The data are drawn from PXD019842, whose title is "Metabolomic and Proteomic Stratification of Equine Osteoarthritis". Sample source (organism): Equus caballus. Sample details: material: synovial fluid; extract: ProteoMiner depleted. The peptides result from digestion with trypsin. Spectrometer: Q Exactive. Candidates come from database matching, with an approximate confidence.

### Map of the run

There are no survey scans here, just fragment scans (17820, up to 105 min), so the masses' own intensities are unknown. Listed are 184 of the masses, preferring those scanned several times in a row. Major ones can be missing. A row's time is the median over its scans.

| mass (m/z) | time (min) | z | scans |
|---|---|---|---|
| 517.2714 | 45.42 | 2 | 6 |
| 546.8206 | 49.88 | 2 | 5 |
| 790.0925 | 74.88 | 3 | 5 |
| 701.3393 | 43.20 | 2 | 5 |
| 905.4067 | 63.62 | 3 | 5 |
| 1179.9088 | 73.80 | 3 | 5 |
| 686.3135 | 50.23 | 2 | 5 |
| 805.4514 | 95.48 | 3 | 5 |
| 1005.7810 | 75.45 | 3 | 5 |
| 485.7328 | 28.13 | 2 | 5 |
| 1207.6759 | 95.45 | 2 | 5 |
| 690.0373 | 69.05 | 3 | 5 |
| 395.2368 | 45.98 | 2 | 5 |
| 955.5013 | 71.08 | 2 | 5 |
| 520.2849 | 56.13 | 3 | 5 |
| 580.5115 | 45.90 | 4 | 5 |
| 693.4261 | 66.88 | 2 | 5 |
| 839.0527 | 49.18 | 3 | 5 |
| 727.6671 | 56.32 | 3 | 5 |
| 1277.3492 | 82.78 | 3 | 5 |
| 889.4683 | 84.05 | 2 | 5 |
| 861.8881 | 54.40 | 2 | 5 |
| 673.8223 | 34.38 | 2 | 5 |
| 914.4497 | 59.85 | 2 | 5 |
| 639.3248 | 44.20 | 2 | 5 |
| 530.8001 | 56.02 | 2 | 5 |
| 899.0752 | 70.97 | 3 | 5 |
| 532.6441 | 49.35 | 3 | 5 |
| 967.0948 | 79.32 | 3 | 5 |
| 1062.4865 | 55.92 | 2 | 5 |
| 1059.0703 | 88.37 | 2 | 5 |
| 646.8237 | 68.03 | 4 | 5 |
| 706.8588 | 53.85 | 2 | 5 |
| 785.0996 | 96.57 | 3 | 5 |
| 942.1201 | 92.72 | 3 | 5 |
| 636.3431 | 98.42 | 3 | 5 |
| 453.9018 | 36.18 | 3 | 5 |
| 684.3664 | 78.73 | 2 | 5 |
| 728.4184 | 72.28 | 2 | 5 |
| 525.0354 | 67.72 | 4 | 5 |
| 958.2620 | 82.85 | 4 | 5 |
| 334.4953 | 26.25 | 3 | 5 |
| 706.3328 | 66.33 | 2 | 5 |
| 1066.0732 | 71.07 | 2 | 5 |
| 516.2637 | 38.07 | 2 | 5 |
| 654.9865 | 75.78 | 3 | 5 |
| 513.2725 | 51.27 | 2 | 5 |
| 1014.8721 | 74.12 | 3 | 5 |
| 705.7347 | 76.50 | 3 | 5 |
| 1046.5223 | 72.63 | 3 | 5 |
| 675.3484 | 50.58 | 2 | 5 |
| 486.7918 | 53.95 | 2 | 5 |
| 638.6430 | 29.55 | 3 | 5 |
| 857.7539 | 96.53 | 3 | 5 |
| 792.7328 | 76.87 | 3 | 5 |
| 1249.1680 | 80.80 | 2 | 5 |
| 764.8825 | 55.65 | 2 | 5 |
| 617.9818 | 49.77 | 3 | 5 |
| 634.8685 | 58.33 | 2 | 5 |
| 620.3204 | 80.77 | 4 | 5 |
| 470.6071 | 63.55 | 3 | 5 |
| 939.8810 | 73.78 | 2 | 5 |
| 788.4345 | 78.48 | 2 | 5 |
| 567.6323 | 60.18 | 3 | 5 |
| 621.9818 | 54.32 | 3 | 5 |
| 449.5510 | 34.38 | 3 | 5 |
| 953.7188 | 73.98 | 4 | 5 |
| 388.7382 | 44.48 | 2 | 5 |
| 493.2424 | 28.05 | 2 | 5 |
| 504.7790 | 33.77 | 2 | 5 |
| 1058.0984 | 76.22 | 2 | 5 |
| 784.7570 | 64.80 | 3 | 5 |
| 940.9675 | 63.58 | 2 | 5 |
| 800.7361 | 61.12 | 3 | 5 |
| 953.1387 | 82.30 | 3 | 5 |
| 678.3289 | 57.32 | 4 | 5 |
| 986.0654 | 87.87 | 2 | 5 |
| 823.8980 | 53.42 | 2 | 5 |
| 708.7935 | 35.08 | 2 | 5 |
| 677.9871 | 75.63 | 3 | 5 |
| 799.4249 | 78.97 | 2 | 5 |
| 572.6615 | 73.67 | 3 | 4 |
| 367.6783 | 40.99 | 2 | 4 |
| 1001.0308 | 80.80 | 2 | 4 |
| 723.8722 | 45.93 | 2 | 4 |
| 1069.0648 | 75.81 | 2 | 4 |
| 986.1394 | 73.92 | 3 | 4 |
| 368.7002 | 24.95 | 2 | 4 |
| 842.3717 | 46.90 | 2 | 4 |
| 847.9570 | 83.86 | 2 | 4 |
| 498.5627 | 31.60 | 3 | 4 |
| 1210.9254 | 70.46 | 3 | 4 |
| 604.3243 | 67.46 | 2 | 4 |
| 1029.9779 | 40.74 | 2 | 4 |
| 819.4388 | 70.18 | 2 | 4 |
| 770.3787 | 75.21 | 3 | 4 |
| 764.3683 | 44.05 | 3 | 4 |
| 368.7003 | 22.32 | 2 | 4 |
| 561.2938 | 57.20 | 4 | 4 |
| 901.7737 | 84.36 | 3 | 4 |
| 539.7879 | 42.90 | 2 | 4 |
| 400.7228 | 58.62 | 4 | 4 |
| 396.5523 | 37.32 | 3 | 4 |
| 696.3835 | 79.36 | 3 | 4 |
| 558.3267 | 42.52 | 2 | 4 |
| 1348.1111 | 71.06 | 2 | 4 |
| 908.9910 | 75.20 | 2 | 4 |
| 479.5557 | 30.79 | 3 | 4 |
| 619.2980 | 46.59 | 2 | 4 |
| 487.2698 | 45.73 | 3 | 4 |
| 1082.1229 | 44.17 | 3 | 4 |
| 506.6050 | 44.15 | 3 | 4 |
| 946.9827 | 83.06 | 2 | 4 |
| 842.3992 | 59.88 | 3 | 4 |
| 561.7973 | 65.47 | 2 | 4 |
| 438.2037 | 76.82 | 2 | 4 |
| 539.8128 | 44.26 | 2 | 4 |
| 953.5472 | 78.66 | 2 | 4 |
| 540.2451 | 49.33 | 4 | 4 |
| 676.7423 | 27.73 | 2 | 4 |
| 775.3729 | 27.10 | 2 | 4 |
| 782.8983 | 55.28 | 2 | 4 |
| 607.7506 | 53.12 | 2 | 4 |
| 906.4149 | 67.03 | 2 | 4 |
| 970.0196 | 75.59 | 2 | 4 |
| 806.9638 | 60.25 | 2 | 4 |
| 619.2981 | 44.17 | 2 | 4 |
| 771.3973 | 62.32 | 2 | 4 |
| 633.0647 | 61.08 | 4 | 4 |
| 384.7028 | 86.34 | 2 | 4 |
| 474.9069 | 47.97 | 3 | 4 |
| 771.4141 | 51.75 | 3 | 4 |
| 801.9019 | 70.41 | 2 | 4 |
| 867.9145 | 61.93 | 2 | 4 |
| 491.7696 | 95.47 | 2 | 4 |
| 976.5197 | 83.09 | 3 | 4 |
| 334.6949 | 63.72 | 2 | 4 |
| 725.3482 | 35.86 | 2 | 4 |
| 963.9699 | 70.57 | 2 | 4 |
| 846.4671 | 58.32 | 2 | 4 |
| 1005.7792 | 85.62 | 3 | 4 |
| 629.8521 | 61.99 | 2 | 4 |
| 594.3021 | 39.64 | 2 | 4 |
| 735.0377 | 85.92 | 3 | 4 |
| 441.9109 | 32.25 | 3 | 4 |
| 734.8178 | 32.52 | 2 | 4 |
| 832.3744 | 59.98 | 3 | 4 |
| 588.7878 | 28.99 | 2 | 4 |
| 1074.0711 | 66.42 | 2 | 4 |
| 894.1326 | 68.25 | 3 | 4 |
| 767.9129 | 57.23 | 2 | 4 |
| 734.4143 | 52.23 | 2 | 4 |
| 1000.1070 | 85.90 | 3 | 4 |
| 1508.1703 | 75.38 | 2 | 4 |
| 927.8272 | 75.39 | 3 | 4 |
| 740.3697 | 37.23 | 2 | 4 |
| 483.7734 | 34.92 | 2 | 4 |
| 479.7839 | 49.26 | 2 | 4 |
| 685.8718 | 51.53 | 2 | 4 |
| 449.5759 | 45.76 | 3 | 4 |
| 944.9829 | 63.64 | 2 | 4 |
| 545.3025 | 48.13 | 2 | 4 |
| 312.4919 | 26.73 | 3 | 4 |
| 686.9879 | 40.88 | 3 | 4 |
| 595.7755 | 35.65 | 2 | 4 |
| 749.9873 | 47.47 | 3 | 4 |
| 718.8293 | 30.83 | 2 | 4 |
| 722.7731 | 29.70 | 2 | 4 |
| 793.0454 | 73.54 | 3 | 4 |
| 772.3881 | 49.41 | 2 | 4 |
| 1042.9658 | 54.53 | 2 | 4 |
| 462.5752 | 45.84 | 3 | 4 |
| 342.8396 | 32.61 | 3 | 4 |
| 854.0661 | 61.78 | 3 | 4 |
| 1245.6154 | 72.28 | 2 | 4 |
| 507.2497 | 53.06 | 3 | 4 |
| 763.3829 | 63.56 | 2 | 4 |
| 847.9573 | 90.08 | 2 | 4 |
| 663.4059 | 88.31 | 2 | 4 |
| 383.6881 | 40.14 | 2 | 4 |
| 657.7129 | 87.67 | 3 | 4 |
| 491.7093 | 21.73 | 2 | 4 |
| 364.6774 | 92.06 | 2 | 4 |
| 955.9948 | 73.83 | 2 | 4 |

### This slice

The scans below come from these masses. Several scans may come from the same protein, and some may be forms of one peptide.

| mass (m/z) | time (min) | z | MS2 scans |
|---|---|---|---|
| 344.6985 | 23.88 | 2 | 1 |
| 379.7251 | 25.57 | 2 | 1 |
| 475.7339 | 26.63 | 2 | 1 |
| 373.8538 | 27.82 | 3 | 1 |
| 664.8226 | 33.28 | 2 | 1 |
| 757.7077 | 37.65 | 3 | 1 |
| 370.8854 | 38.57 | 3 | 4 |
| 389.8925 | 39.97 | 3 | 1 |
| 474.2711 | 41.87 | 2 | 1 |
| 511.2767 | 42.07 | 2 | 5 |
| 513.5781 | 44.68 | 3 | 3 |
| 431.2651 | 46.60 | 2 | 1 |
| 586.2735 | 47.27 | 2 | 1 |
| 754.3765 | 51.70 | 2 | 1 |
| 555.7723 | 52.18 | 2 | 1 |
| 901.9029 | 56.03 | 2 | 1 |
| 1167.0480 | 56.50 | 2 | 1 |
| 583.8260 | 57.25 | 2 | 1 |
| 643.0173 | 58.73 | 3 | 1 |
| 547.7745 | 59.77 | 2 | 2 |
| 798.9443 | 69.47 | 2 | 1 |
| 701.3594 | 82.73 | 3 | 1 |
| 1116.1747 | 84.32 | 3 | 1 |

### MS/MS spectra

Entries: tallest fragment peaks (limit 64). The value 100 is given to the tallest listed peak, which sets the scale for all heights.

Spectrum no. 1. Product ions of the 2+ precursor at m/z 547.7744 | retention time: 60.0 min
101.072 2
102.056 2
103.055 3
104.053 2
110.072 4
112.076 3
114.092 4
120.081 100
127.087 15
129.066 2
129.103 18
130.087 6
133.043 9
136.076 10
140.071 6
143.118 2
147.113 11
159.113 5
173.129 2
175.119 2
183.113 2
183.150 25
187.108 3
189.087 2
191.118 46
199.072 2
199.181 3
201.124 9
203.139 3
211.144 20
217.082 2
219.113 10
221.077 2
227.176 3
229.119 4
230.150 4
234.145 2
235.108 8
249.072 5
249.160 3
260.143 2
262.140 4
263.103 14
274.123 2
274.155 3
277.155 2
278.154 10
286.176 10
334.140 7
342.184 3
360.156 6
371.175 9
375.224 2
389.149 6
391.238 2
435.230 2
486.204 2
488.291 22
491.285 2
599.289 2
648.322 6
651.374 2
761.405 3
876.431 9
Assigned peaks:
147.113	y(1) +K
278.154	y(2) +M
391.238	y(3) +L
488.291	y(4) +P
648.322	y(5) +C(+57.02)
761.405	y(6) +L
876.431	y(7) +D
219.113	b(2) +AF
334.140	b(3) +D
129.103	y(1)-H2O
130.087	y(1)-NH3
260.143	y(2)-H2O
191.118	a(2)
183.150	internal PL-CO
201.124	internal DL-CO
211.144	internal PL
229.119	internal DL
235.108	internal FD-CO
263.103	internal FD
274.123	internal LC(+57.02)
342.184	internal PLM
371.175	internal LC(+57.02)P
389.149	internal DLC(+57.02)
486.204	internal DLC(+57.02)P
104.053	Imm-M
120.081	Imm-F
133.043	Imm-C(cam)
Peptide call: AFDLC(+57.02)PLMK
Match confidence: 99%
Alternatives: none close

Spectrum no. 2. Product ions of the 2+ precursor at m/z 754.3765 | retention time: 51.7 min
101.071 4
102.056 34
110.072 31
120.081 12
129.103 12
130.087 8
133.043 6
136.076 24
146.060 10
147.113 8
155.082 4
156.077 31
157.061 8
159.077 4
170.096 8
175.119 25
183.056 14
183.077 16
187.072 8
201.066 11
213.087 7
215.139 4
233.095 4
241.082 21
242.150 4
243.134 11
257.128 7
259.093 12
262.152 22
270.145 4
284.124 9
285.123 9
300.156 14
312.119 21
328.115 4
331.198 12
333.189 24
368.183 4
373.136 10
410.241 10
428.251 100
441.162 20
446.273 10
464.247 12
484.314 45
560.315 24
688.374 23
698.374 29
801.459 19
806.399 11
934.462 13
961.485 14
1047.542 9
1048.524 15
Assigned peaks:
175.119	y(1) +R
262.152	y(2) +S
333.189	y(3) +A
560.315	y(5) +RA
801.459	y(7) +QL
961.485	y(8) +C(+57.02)
101.071	Imm-Q
133.043	Imm-C(cam)
136.076	Imm-Y
Peptide call: TYANPC(+57.02)QLRAASR
Match confidence: 98%
Alternatives: none close

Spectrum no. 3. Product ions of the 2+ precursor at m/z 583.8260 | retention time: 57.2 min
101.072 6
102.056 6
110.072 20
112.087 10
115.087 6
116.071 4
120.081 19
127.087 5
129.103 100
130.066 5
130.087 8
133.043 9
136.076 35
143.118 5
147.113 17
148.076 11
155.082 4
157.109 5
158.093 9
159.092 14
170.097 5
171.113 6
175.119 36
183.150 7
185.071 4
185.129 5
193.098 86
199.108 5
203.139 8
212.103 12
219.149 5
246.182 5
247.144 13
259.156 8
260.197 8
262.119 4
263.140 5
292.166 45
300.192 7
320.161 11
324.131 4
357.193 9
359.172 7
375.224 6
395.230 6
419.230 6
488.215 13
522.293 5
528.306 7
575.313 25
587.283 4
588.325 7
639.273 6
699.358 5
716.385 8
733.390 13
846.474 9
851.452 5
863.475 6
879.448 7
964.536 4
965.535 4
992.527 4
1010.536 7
Assigned peaks:
175.119	y(1) +R
375.224	y(6)++
863.475	y(7) +N
1010.536	y(8) +F
588.325	b(5)
716.385	b(6) +Q
879.448	b(7) +Y
992.527	b(8) +L
157.109	y(1)-H2O
158.093	y(1)-NH3
699.358	b(6)-NH3
851.452	a(7)
964.536	a(8)
575.313	precursor-NH3++
101.072	Imm-Q
112.087	Imm-R-NH3
120.081	Imm-F
136.076	Imm-Y
965.535	a(8) iso1
Peptide call: RFNGLQYLR
Match confidence: 99%
Alternatives: none close

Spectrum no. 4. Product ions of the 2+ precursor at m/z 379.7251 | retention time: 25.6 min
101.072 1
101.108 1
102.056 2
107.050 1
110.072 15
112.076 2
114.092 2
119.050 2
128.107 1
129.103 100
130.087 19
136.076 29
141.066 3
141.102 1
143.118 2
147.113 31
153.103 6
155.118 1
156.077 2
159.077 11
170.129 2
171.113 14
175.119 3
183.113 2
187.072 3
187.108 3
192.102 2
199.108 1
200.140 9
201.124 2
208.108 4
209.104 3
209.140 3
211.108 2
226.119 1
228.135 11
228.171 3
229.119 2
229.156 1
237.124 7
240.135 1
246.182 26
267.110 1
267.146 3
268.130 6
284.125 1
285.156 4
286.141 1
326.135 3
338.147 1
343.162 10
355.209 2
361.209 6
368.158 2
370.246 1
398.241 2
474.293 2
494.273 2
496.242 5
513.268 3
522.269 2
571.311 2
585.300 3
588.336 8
Assigned peaks: -
Peptide call: no confident match

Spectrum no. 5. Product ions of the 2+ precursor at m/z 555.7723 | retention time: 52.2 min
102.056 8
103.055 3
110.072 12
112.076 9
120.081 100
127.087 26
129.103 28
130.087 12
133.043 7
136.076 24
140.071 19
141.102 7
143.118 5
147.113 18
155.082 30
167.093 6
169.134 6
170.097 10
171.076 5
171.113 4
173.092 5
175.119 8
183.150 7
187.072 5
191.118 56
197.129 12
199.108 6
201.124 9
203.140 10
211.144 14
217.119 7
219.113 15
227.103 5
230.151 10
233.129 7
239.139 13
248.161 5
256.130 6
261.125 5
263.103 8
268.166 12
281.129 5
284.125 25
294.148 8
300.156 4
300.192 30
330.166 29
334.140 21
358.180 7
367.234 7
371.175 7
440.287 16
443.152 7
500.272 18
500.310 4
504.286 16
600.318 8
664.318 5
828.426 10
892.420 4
Relative to scan 1, the neutral mass is about 16.00 Da heavier. Shared peaks include that scan's b(2), b(3) and y(1). Shifted by that mass: that scan's y(2) to 294.148, y(4) to 504.286, y(5) to 664.318, y(7) to 892.420.
Assigned peaks:
147.113	y(1) +K
294.148	y(2) +M(+15.99)
504.286	y(4) +PL
664.318	y(5) +C(+57.02)
892.420	y(7) +DL
219.113	b(2) +AF
334.140	b(3) +D
129.103	y(1)-H2O
130.087	y(1)-NH3
230.151	y(2)-CH4SO
440.287	y(4)-CH4SO
600.318	y(5)-CH4SO
828.426	y(7)-CH4SO
191.118	a(2)
358.180	internal PLM(+15.99)
371.175	internal LC(+57.02)P
120.081	Imm-F
133.043	Imm-C(cam)
Peptide call: AFDLC(+57.02)PLM(+15.99)K
Match confidence: 99%
Alternatives: none close

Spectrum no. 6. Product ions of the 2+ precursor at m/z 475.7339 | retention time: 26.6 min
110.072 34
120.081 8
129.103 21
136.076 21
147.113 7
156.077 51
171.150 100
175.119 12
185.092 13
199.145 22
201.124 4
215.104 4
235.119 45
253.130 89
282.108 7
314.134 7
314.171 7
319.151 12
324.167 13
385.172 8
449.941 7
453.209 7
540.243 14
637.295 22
Assigned peaks:
156.077	y(1) +H
253.130	y(2) +P
324.167	y(3) +A
453.209	y(4) +Q(+0.98)
540.243	y(5) +S
637.295	y(6) +P
319.151	y(6)++
199.145	b(2) +VV
314.171	b(3) +D
235.119	y(2)-H2O
171.150	a(2)
185.092	internal PS
215.104	internal VD
314.134	internal PSQ(+0.98)
385.172	internal PSQ(+0.98)A
110.072	Imm-H
Peptide call: VVDPSQ(+0.98)APH
Match confidence: 99%
Alternatives: none close

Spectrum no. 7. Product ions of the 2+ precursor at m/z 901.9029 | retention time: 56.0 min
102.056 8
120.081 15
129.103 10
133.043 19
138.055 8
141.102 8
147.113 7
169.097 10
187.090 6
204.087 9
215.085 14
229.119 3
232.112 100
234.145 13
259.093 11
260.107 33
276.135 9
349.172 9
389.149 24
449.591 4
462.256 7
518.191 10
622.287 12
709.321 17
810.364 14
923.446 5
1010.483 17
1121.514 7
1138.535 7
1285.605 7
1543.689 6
Assigned peaks:
147.113	y(1) +K
234.145	y(2) +S
349.172	y(3) +D
462.256	y(4) +L
622.287	y(5) +C(+57.02)
709.321	y(6) +S
810.364	y(7) +T
923.446	y(8) +L
1010.483	y(9) +S
1138.535	y(10) +Q
1285.605	y(11) +F
1543.689	y(13) +EE
260.107	b(2) +C(+57.02)V
389.149	b(3) +E
518.191	b(4) +E
129.103	y(1)-H2O
1121.514	y(10)-NH3
133.043	a(1)
232.112	a(2)
229.119	internal VE
259.093	internal EE
276.135	internal FQ
102.056	Imm-E
120.081	Imm-F
Peptide call: C(+57.02)VEEFQSLTSC(+57.02)LDSK
Match confidence: 99%
Alternatives: none close

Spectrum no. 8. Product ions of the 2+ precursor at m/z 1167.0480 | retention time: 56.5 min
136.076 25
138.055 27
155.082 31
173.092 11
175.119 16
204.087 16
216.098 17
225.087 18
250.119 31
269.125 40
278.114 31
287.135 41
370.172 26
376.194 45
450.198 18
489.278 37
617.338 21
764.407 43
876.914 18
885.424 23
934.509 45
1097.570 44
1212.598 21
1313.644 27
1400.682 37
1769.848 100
Assigned peaks:
175.119	y(1) +R
376.194	y(3) +NS
489.278	y(4) +I
617.338	y(5) +Q
764.407	y(6) +F
934.509	y(8) +GI
1097.570	y(9) +Y
1212.598	y(10) +D
1313.644	y(11) +T
1400.682	y(12) +S
1769.848	y(16)
885.424	y(16)++
173.092	b(2) +AT
287.135	b(3) +N
450.198	b(4) +Y
876.914	y(16)-NH3++
155.082	b(2)-H2O
269.125	b(3)-H2O
216.098	internal TN
250.119	internal NY-CO
278.114	internal NY
370.172	internal PGSQ
136.076	Imm-Y
Peptide call: ATNYNPGSQSTDYGIFQINSR
Match confidence: 99%
Alternatives: none close

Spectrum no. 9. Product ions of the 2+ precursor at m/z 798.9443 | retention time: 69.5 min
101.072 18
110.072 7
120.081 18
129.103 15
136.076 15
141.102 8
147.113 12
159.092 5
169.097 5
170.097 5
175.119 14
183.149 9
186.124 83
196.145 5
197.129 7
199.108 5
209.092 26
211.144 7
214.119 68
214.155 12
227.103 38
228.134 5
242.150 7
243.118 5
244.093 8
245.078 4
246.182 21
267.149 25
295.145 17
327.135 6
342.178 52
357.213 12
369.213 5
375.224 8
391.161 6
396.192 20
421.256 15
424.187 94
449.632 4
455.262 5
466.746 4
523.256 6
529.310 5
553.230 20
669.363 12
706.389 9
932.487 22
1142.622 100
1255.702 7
Assigned peaks:
175.119	y(1) +R
421.256	y(3) +FV
706.389	y(6) +GID
932.487	y(8) +PE
466.746	y(8)++
1142.622	y(10) +PL
1255.702	y(11) +I
214.119	b(2) +(+57.02)-GV
342.178	b(3) +Q
455.262	b(4) +I
186.124	a(2)
183.149	internal IP-CO
199.108	internal PE-CO
209.092	internal PE-H2O
211.144	internal IP
214.155	internal QI-CO
227.103	internal PE
228.134	internal VQ
242.150	internal QI
101.072	Imm-Q
120.081	Imm-F
Peptide call: (+57.02)-GVQIPLPEGIDFVR
Match confidence: 70%
Alternatives: other, 30%

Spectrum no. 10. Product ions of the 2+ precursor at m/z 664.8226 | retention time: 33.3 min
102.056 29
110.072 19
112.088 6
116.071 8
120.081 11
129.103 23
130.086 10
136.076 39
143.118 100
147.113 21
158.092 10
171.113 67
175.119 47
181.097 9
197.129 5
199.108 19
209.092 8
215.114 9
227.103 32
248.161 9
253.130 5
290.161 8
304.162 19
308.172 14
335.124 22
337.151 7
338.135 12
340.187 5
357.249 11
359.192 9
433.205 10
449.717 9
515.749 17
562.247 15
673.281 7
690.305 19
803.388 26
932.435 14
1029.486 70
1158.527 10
Assigned peaks:
175.119	y(1) +R
304.162	y(2) +E
433.205	y(3) +E
562.247	y(4) +E
690.305	y(5) +Q
803.388	y(6) +L
932.435	y(7) +Q(+0.98)
1029.486	y(8) +P
1158.527	y(9) +E
171.113	b(2) +AV
158.092	y(1)-NH3
673.281	y(5)-NH3
143.118	a(2)
199.108	internal EP-CO
209.092	internal EP-H2O
227.103	internal EP
340.187	internal PQ(+0.98)L
102.056	Imm-E
112.088	Imm-R-NH3
Peptide call: AVEPQ(+0.98)LQEEER
Match confidence: 99%
Alternatives: none close

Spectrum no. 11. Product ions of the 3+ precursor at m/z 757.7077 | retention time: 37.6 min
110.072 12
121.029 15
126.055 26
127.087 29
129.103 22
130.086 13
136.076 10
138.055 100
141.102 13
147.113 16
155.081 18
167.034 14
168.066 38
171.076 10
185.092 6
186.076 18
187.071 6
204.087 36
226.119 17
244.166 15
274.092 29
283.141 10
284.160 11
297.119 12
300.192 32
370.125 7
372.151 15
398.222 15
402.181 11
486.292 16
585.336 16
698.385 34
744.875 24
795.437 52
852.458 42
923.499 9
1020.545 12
Assigned peaks:
147.113	y(1) +K
585.336	y(6)
698.385	y(7) +P(+15.99)
795.437	y(8) +P
398.222	y(8)++
852.458	y(9) +G
923.499	y(10) +A
1020.545	y(11) +P
744.875	y(17)++
187.071	b(2) +GE
372.151	b(5) +GGA
129.103	y(1)-H2O
130.086	y(1)-NH3
226.119	internal AGP
283.141	internal GPQ
284.160	internal P(+15.99)GI
Peptide call: GEGGAP(+15.99)GIAGPP(+15.99)GGSGPAGPP(+15.99)GPQGVK
Match confidence: 35%
Alternatives: other, 65%

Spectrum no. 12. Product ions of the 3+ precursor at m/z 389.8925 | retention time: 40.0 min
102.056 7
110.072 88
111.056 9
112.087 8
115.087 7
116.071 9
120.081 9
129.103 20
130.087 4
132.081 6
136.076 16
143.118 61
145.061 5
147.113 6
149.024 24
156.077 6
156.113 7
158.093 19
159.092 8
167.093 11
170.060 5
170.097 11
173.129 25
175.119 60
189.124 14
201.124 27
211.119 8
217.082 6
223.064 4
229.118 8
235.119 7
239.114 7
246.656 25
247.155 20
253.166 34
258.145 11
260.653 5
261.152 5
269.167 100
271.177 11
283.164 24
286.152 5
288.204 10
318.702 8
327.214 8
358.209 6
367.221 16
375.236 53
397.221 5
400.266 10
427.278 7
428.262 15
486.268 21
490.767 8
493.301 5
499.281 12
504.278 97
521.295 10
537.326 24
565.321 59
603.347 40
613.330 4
Assigned peaks:
175.119	y(1) +R
288.204	y(2) +L
375.236	y(3) +S
504.278	y(4) +E
603.347	y(5) +V
499.281	y(8)++ +RTH
327.214	b(2) +(+57.02)-LR
428.262	b(3) +T
565.321	b(4) +H
283.164	b(4)++
397.221	b(6)++ +VE
158.093	y(1)-NH3
271.177	y(2)-NH3
358.209	y(3)-NH3
486.268	y(4)-H2O
490.767	y(8)-NH3++
143.118	a(1)
400.266	a(3)
537.326	a(4)
173.129	internal SL-CO
201.124	internal SL
211.119	internal TH-CO
217.082	internal ES
229.118	internal VE
239.114	internal TH
102.056	Imm-E
110.072	Imm-H
112.087	Imm-R-NH3
Peptide call: (+57.02)-LRTHVESLR
Match confidence: 90%
Alternatives: none close

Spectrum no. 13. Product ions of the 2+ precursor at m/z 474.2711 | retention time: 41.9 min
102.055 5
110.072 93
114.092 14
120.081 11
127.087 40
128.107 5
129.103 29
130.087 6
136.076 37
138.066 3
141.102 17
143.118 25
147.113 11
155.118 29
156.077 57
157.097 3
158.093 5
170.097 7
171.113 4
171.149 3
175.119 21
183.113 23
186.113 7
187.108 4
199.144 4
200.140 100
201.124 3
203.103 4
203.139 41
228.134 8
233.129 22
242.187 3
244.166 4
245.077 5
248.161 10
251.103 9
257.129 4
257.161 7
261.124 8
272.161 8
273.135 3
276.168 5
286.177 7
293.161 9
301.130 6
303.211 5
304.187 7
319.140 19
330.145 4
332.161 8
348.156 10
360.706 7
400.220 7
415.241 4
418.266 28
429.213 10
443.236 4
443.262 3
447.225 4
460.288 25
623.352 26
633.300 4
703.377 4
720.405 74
Assigned peaks:
175.119	y(1) +R
460.288	y(4) +SVV
623.352	y(5) +Y
720.405	y(6) +P
360.706	y(6)++
228.134	b(2) +NI
158.093	y(1)-NH3
257.161	y(2)-NH3
443.262	y(4)-NH3
703.377	y(6)-NH3
200.140	a(2)
286.177	internal SVV
330.145	internal PYS-H2O
348.156	internal PYS
447.225	internal PYSV
136.076	Imm-Y
Peptide call: NIPYSVVR
Match confidence: 98%
Alternatives: none close

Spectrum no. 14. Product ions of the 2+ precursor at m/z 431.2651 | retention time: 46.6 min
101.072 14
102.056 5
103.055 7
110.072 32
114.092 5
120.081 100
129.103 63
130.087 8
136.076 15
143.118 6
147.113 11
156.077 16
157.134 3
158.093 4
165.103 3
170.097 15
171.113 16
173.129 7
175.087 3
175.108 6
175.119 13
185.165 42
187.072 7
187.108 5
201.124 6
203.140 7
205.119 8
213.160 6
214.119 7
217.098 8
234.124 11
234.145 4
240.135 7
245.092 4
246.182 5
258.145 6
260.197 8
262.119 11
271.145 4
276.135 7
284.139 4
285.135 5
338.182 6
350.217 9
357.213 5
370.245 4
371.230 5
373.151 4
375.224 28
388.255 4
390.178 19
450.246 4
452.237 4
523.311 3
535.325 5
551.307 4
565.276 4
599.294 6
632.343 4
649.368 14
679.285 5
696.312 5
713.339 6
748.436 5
Assigned peaks:
147.113	y(1) +K
260.197	y(2) +L
388.255	y(3) +Q
535.325	y(4) +F
649.368	y(5) +N
748.436	y(6) +V
213.160	b(2) +LV
129.103	y(1)-H2O
130.087	y(1)-NH3
370.245	y(3)-H2O
371.230	y(3)-NH3
632.343	y(5)-NH3
185.165	a(2)
390.178	internal NFQ
101.072	Imm-Q
120.081	Imm-F
Peptide call: LVNFQLK
Match confidence: 99%
Alternatives: none close

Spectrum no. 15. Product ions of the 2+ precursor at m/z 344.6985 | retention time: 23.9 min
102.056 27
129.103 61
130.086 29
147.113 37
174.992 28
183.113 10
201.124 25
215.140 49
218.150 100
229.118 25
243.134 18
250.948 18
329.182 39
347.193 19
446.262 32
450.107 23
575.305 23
Assigned peaks:
215.140	b(2) +TI
Peptide call: TIASTPV
Match confidence: 60%
Alternatives: other, 40%

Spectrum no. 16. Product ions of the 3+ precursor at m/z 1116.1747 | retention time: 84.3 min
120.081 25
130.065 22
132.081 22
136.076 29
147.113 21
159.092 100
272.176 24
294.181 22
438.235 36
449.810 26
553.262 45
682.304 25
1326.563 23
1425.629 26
Assigned peaks:
147.113	y(1) +K
294.181	y(2) +F
438.235	y(4) +GS
553.262	y(5) +N(+0.98)
682.304	y(6) +E
1326.563	y(11)
1425.629	y(12) +V
120.081	Imm-F
136.076	Imm-Y
159.092	Imm-W
Peptide call: YADQDQNSIC(+57.02)NSLLWLVENC(+57.02)QLEN(+0.98)GSFK
Match confidence: 90%
Alternatives: none close

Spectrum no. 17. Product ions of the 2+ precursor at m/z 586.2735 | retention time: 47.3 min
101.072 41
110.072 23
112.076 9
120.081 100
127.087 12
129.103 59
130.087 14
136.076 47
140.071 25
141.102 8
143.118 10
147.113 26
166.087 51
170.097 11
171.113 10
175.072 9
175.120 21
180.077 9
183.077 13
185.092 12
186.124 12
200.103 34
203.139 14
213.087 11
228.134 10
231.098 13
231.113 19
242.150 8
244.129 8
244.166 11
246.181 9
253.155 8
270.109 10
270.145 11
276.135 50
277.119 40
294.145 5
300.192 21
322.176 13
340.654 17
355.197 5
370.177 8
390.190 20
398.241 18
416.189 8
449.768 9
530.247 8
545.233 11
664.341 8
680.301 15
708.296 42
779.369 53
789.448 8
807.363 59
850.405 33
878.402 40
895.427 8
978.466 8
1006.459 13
Assigned peaks:
166.087	y(1) +F
294.145	y(2) +Q
416.189	b(4)
545.233	b(5) +E
708.296	b(6) +Y
807.363	b(7) +V
878.402	b(8) +A
1006.459	b(9) +Q
276.135	y(2)-H2O
277.119	y(2)-NH3
895.427	y(7)-NH3
175.072	a(2)
680.301	a(6)
779.369	a(7)
850.405	a(8)
978.466	a(9)
101.072	Imm-Q
120.081	Imm-F
136.076	Imm-Y
Peptide call: DSGREYVAQF
Match confidence: 99%
Alternatives: none close

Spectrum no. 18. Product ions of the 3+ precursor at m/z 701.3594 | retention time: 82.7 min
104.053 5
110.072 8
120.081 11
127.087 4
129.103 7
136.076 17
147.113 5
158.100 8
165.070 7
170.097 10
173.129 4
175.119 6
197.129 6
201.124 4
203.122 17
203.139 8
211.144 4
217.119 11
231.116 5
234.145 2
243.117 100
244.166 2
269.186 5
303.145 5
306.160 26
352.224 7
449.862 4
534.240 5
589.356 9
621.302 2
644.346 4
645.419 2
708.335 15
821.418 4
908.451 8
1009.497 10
Assigned peaks:
175.119	y(1) +R
306.160	y(2) +M
621.302	y(5) +LSD
708.335	y(6) +S
821.418	y(7) +L
908.451	y(8) +S
1009.497	y(9) +T
231.116	b(2) +MV
203.122	a(2)
104.053	Imm-M
136.076	Imm-Y
Peptide call: MVETTAYALLTSLSLSDMR
Match confidence: 90%
Alternatives: none close

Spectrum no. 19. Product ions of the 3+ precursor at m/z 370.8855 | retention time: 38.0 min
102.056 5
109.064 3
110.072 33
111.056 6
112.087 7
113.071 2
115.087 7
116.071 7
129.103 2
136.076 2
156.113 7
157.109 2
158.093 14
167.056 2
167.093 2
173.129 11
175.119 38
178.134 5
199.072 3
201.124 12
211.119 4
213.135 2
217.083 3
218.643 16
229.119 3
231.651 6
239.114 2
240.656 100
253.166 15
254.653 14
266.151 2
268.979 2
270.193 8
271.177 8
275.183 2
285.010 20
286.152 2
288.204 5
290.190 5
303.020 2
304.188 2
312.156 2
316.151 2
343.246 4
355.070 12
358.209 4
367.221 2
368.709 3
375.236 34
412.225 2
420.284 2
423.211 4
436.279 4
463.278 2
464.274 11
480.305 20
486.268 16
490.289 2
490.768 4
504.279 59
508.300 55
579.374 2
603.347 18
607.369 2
Compared with scan 12, this peptide measures about 57.02 Da lighter. The peaks in common include scan 12's y(1), y(2), y(3), y(4) and y(5). Shifted by that mass, divided by the ion's charge: scan 12's b(2) to 270.193, b(4) to 508.300, b(4)++ to 254.653, b(6)++ to 368.709.
Assigned peaks:
175.119	y(1) +R
288.204	y(2) +L
375.236	y(3) +S
504.279	y(4) +E
603.347	y(5) +V
270.193	b(2) +LR
508.300	b(4) +TH
254.653	b(4)++
607.369	b(5) +V
304.188	b(5)++
368.709	b(6)++ +E
412.225	b(7)++ +S
157.109	y(1)-H2O
158.093	y(1)-NH3
271.177	y(2)-NH3
358.209	y(3)-NH3
486.268	y(4)-H2O
490.768	y(8)-NH3++
253.166	b(2)-NH3
490.289	b(4)-H2O
343.246	a(3)
480.305	a(4)
579.374	a(5)
173.129	internal SL-CO
199.072	internal ES-H2O
201.124	internal SL
211.119	internal TH-CO
217.083	internal ES
229.119	internal VE
239.114	internal TH
316.151	internal VES
102.056	Imm-E
110.072	Imm-H
112.087	Imm-R-NH3
Peptide call: LRTHVESLR
Match confidence: 99%
Alternatives: none close

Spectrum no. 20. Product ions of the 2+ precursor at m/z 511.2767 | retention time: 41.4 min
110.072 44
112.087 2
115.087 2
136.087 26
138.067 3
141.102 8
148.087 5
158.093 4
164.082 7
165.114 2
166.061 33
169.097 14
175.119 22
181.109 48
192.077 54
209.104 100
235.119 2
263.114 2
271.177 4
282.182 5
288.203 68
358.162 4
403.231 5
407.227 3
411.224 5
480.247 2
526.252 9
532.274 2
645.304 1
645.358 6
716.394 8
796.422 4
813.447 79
Assigned peaks:
175.119	y(1) +R
288.203	y(2) +L
403.231	y(3) +D
532.274	y(4) +E
645.358	y(5) +L
716.394	y(6) +A
813.447	y(7) +P
407.227	y(7)++
209.104	b(2) +AH
158.093	y(1)-NH3
271.177	y(2)-NH3
796.422	y(7)-NH3
181.109	a(2)
141.102	internal PA-CO
169.097	internal PA
235.119	internal HP
282.182	internal PAL
358.162	internal LED
411.224	internal PALE
526.252	internal PALED
110.072	Imm-H
112.087	Imm-R-NH3
Peptide call: AHPALEDLR
Match confidence: 99%
Alternatives: none close

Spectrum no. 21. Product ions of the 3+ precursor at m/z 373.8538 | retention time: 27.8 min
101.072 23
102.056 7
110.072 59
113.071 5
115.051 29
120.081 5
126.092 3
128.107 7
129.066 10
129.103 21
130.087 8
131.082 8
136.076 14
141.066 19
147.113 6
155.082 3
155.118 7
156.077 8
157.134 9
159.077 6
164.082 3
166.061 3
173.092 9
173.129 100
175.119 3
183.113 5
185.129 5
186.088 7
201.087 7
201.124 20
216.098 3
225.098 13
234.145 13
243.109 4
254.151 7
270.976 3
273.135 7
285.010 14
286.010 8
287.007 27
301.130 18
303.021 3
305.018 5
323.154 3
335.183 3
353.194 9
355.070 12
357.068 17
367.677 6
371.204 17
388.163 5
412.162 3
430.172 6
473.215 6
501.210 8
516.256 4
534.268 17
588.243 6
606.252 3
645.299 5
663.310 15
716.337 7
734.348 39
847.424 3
Assigned peaks:
147.113	y(1) +K
234.145	y(2) +S
371.204	y(3) +H
534.268	y(4) +Y
663.310	y(5) +E
734.348	y(6) +A
367.677	y(6)++
847.424	y(7) +L
115.051	b(2) +GG
186.088	b(3) +A
129.103	y(1)-H2O
130.087	y(1)-NH3
353.194	y(3)-H2O
516.256	y(4)-H2O
645.299	y(5)-H2O
323.154	y(5)-H2O++
716.337	y(6)-H2O
216.098	internal GAS
388.163	internal YHS
412.162	internal EYH-H2O
430.172	internal EYH
501.210	internal AEYH
102.056	Imm-E
110.072	Imm-H
136.076	Imm-Y
Peptide call: GGASLAEYHSK
Match confidence: 99%
Alternatives: none close

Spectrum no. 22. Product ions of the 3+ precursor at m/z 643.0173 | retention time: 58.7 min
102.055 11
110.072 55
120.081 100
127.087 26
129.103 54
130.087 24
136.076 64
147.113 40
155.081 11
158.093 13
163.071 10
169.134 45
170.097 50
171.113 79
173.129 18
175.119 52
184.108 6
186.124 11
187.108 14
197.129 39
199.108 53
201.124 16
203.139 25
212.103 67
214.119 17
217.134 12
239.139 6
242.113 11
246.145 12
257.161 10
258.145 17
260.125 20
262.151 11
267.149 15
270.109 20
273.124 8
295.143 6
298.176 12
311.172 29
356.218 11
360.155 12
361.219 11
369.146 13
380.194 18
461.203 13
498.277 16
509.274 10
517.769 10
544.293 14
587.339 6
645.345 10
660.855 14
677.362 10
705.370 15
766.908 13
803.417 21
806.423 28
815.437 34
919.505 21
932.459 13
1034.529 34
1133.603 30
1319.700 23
Assigned peaks:
147.113	y(1) +K
705.370	y(5)
806.423	y(6) +T
919.505	y(7) +L
1034.529	y(8) +D
517.769	y(8)++
1133.603	y(9) +V
1319.700	y(11) +SV
766.908	y(13)++ +NV
815.437	y(14)++ +P
197.129	b(2) +VP
298.176	b(3) +T
509.274	b(5) +PN
129.103	y(1)-H2O
130.087	y(1)-NH3
258.145	y(2)-H2O
677.362	b(7)-H2O
169.134	a(2)
311.172	internal PNV
102.055	Imm-E
Peptide call: VPTPNVSVVDLTC(+57.02)RLEK
Match confidence: 99%
Alternatives: none close

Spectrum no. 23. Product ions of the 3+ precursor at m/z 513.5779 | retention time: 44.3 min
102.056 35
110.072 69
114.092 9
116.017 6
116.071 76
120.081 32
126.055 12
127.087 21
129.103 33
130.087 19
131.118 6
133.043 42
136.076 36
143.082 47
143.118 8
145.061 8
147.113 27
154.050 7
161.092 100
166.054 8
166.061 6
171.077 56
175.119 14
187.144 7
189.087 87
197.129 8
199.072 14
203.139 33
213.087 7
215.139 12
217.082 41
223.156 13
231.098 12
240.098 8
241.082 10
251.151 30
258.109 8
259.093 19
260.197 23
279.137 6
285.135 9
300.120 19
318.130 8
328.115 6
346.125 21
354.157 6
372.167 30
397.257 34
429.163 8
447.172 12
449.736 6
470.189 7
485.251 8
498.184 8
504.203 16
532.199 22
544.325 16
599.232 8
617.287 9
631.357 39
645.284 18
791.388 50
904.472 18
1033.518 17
Assigned peaks:
147.113	y(1) +K
260.197	y(2) +L
397.257	y(3) +H
544.325	y(4) +F
631.357	y(5) +S
791.388	y(6) +C(+57.02)
904.472	y(7) +I
1033.518	y(8) +E
189.087	b(2) +TS
129.103	y(1)-H2O
130.087	y(1)-NH3
171.077	b(2)-H2O
161.092	a(2)
199.072	internal SE-H2O
217.082	internal SE
223.156	internal HL-CO
231.098	internal EE-CO
241.082	internal EE-H2O
251.151	internal HL
259.093	internal EE
285.135	internal FH
300.120	internal TSE-H2O
318.130	internal TSE
328.115	internal SEE-H2O
346.125	internal SEE
354.157	internal SFH-H2O
372.167	internal SFH
447.172	internal TSEE
485.251	internal SFHL
532.199	internal C(+57.02)SFH
102.056	Imm-E
110.072	Imm-H
120.081	Imm-F
133.043	Imm-C(cam)
Peptide call: TSTSEEIC(+57.02)SFHLK
Match confidence: 99%
Alternatives: none close

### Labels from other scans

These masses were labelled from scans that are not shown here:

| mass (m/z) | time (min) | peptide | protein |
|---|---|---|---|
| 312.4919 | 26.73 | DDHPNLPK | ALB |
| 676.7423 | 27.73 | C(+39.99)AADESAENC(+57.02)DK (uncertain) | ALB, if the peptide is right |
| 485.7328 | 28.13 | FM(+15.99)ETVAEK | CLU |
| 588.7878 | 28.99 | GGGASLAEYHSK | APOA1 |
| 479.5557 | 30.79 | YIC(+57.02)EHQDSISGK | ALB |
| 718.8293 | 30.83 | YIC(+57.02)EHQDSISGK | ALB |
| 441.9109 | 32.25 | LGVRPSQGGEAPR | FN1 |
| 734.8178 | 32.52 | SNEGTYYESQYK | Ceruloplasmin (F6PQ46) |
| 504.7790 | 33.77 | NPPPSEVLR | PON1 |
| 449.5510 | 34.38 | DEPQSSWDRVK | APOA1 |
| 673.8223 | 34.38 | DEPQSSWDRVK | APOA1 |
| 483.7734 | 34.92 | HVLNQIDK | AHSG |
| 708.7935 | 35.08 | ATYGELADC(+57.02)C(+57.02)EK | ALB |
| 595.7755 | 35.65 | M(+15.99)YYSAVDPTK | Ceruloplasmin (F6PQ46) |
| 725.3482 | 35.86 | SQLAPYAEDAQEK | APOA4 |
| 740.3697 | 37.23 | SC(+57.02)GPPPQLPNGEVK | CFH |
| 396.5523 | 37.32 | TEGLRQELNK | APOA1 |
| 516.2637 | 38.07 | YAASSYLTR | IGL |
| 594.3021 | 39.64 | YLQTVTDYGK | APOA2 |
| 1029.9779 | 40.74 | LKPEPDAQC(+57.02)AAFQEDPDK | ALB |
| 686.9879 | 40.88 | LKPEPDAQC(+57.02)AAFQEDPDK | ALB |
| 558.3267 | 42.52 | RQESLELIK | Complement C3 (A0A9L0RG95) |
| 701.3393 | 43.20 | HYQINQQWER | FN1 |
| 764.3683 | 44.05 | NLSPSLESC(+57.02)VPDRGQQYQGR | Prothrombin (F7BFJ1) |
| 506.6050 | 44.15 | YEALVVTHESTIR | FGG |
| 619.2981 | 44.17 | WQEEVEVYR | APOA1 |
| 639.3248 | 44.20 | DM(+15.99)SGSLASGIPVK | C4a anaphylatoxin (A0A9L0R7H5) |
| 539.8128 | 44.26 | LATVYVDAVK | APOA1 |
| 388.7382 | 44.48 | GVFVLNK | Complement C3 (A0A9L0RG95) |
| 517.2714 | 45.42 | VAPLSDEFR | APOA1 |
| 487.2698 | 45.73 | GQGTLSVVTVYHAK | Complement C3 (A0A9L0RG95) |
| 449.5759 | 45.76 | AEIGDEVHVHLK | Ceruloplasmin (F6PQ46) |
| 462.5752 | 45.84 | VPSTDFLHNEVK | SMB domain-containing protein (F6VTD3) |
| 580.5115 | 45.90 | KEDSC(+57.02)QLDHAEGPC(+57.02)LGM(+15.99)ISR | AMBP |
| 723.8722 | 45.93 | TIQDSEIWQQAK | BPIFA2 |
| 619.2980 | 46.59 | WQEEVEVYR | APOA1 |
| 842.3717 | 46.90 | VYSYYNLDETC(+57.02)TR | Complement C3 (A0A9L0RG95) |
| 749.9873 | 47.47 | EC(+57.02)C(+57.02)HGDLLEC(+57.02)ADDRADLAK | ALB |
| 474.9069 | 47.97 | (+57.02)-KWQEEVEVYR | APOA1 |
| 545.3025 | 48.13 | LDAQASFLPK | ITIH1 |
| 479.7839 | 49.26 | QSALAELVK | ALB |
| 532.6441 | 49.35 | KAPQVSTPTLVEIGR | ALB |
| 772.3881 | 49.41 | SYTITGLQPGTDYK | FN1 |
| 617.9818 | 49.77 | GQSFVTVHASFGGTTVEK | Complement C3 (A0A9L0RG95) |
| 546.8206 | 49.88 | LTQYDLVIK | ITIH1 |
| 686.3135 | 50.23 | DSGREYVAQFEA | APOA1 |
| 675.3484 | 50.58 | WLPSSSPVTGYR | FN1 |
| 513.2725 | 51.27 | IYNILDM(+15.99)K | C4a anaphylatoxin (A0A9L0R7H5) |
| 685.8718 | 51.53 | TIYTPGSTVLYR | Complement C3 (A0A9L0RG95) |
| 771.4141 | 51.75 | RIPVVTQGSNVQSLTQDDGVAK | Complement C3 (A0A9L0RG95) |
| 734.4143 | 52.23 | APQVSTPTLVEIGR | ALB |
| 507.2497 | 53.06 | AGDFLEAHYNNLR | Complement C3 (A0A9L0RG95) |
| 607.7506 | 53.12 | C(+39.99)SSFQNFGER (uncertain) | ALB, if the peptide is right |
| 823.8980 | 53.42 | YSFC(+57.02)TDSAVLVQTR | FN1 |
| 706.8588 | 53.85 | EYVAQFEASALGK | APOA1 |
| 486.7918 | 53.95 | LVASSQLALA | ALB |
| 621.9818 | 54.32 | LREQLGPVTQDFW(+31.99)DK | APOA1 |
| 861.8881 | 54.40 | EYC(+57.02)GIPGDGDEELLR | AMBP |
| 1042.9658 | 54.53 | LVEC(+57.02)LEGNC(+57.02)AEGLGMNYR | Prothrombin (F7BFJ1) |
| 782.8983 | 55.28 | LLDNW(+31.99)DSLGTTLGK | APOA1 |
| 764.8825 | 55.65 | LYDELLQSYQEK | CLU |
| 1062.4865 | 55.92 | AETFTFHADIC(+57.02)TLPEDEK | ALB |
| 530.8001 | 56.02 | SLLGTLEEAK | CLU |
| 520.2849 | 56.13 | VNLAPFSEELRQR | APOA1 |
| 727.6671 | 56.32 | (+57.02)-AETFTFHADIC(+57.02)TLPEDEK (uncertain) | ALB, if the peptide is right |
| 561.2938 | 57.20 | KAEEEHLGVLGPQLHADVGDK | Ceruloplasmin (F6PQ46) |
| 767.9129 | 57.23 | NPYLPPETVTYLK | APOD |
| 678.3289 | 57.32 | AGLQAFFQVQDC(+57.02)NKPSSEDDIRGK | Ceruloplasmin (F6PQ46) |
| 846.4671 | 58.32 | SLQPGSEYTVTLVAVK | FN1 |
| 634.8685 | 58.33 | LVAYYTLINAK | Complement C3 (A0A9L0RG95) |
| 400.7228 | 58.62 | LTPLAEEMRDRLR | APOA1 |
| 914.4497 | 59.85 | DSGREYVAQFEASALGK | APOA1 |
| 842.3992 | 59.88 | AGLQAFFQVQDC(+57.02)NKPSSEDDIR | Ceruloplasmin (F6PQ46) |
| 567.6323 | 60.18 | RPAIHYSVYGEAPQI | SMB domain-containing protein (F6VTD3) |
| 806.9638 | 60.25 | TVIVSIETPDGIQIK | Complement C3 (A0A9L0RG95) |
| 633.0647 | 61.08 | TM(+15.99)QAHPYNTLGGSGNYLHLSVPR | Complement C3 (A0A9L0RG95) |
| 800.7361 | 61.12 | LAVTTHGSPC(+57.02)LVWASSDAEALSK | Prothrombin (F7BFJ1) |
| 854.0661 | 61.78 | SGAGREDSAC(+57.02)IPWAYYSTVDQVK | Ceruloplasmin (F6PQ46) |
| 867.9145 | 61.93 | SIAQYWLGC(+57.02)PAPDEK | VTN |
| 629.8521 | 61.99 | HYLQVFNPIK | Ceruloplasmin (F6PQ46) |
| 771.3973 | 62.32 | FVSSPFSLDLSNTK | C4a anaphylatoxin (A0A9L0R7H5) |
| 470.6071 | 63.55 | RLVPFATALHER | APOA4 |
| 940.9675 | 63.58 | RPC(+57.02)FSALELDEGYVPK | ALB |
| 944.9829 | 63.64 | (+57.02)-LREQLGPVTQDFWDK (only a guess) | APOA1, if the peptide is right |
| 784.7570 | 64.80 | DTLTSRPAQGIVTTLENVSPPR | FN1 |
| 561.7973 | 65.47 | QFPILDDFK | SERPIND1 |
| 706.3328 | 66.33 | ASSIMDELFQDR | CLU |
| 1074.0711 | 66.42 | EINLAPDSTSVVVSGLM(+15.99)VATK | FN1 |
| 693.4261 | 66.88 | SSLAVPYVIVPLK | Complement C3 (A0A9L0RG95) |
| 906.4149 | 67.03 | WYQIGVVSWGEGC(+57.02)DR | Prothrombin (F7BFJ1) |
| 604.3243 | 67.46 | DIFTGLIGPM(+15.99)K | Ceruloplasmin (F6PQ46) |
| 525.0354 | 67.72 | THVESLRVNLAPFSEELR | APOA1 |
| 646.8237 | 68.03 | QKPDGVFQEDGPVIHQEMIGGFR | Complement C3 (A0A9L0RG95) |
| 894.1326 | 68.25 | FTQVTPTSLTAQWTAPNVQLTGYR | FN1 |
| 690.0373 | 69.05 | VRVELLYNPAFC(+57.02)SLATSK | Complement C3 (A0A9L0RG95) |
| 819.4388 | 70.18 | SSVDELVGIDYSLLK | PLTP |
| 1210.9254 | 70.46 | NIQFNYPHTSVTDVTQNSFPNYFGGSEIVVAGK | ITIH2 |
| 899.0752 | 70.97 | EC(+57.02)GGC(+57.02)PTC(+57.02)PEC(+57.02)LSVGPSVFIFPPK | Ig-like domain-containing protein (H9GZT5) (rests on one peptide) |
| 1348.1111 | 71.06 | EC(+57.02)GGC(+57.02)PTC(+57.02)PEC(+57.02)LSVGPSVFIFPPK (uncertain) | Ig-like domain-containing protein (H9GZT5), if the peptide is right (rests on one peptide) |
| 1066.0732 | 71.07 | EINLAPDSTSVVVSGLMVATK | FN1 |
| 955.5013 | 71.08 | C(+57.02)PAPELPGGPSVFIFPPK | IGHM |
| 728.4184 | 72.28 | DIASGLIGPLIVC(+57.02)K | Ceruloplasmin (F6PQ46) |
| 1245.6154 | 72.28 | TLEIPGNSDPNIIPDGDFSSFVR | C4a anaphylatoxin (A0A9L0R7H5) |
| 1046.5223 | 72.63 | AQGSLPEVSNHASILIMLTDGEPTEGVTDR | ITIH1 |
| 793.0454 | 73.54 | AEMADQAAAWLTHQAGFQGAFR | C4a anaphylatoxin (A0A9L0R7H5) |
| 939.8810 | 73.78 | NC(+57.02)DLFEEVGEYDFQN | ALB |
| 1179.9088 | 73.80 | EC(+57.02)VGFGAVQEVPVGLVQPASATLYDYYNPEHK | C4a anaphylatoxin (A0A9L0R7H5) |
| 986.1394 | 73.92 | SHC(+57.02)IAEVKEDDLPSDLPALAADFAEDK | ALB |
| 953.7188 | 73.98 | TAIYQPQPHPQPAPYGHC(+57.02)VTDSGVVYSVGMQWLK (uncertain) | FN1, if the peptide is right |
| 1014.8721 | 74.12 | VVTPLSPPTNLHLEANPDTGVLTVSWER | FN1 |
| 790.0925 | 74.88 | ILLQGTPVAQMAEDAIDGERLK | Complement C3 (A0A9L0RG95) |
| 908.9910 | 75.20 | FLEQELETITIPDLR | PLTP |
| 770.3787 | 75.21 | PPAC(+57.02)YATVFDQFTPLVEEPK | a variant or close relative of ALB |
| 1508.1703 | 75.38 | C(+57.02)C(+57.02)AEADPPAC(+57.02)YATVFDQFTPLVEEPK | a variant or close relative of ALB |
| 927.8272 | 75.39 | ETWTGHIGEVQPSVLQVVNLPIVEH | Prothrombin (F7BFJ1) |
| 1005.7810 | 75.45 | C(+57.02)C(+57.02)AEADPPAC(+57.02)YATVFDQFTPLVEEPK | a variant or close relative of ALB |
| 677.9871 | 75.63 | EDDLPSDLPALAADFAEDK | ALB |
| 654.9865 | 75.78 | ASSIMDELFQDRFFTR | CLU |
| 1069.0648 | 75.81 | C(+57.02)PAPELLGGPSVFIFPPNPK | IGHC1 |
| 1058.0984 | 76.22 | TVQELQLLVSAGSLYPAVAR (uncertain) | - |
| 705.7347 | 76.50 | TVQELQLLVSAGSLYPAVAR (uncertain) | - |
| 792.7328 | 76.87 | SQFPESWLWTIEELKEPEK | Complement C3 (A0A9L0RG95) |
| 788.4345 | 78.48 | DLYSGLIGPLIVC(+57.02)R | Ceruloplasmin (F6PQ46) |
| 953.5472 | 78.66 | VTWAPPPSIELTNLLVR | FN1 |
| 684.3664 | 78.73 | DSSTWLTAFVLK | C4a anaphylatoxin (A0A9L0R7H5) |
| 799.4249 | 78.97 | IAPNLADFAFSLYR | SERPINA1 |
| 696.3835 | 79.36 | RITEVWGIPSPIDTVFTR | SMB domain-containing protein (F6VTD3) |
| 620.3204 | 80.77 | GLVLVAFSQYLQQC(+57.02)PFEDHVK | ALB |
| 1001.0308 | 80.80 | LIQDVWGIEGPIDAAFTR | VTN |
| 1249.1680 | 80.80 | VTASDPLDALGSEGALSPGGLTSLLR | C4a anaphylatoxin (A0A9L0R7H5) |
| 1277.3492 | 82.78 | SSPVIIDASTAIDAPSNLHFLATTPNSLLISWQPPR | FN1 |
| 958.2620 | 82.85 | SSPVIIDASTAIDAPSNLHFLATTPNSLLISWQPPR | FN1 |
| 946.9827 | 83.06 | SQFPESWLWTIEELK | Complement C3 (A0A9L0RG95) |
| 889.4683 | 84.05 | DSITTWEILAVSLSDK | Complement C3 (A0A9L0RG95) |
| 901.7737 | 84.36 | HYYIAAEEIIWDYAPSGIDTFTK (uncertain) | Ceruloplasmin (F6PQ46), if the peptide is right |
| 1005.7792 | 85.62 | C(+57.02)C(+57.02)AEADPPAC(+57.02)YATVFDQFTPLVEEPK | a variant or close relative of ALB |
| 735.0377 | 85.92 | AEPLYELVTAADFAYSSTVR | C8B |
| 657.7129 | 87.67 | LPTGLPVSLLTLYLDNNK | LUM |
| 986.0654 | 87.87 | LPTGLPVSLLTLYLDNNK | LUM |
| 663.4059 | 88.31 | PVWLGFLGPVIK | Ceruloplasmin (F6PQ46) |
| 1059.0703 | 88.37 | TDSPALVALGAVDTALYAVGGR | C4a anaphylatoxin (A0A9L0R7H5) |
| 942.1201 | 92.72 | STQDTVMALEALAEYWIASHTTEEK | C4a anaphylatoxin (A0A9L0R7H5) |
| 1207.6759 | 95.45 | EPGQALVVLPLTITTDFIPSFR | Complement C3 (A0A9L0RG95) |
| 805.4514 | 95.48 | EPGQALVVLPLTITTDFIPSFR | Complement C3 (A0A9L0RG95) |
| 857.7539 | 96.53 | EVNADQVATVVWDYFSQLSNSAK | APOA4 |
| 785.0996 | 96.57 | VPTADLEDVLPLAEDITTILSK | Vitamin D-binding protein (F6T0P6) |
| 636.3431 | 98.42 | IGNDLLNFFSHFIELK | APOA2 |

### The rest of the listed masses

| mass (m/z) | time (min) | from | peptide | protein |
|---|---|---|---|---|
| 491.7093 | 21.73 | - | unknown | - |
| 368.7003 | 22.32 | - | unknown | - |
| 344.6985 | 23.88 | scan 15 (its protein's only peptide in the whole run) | TIASTPV (uncertain) | Solute carrier family 23 member 2 (A0A5F5PPC8), if the peptide is right (rests on one peptide) |
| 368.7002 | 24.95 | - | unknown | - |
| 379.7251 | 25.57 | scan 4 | unknown | - |
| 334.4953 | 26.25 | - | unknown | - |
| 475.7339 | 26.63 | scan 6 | VVDPSQ(+0.98)APH | SERPINA3 |
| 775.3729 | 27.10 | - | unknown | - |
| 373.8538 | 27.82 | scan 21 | GGASLAEYHSK | APOA1 |
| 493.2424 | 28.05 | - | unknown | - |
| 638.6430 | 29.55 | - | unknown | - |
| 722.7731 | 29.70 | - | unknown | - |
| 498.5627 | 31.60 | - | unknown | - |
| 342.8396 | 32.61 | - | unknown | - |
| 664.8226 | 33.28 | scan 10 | AVEPQ(+0.98)LQEEER | PLTP |
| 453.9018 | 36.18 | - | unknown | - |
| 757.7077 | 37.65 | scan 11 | GEGGAP(+15.99)GIAGPP(+15.99)GGSGPAGPP(+15.99)GPQGVK (only a guess) | COL3A1, if the peptide is right |
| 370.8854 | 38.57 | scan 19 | LRTHVESLR | APOA1 |
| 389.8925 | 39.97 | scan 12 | (+57.02)-LRTHVESLR | APOA1 |
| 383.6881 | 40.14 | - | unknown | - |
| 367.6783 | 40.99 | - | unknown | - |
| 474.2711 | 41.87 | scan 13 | NIPYSVVR | Complement C5 (A0A9L0RMF3) |
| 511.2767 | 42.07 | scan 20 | AHPALEDLR | APOA1 |
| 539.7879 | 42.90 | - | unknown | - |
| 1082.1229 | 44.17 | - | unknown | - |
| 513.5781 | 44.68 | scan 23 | TSTSEEIC(+57.02)SFHLK | Complement C5 (A0A9L0RMF3) |
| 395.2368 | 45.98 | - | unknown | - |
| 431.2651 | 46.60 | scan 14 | LVNFQLK | CPN1 |
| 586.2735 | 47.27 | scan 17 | DSGREYVAQF | APOA1 |
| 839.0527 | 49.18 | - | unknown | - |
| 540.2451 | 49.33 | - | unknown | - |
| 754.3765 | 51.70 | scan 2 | TYANPC(+57.02)QLRAASR | HTRA1 |
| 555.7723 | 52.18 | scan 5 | AFDLC(+57.02)PLM(+15.99)K | Complement C5 (A0A9L0RMF3) |
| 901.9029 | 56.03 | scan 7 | C(+57.02)VEEFQSLTSC(+57.02)LDSK | APOM |
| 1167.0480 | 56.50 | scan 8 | ATNYNPGSQSTDYGIFQINSR | LYZ |
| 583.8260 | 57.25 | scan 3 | RFNGLQYLR | LUM |
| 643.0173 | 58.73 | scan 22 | VPTPNVSVVDLTC(+57.02)RLEK | GAPDH |
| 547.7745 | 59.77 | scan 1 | AFDLC(+57.02)PLMK | Complement C5 (A0A9L0RMF3) |
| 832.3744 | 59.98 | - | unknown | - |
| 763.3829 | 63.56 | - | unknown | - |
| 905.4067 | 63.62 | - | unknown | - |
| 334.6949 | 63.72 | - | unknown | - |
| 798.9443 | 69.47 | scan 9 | (+57.02)-GVQIPLPEGIDFVR (uncertain) | PLTP, if the peptide is right |
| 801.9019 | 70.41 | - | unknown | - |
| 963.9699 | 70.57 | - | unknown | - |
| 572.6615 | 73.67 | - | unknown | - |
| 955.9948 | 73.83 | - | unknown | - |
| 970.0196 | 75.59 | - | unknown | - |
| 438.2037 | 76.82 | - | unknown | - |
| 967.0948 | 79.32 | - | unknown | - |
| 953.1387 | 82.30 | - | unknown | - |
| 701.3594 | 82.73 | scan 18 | MVETTAYALLTSLSLSDMR | Complement C5 (A0A9L0RMF3) |
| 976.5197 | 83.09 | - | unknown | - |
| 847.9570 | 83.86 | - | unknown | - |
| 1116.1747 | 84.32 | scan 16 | YADQDQNSIC(+57.02)NSLLWLVENC(+57.02)QLEN(+0.98)GSFK | Complement C5 (A0A9L0RMF3) |
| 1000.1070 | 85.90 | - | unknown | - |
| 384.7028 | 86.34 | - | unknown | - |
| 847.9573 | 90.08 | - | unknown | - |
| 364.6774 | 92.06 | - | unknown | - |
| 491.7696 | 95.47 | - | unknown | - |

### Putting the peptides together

- Scans 1, 5, 13, 16, 18 and 23: 5 peptides of Complement C5 (C5, A0A9L0RMF3). These scans cover residues 828-835, 1092-1119, 1155-1163, 1247-1265 and 1368-1380 of its 1679 residues.
- Scans 12, 17, 19, 20 and 21: 4 peptides of Apolipoprotein A-I (APOA1, A0A9L0RR06). These scans cover residues 47-56, 160-168, 193-203 and 215-223 of its 251 residues.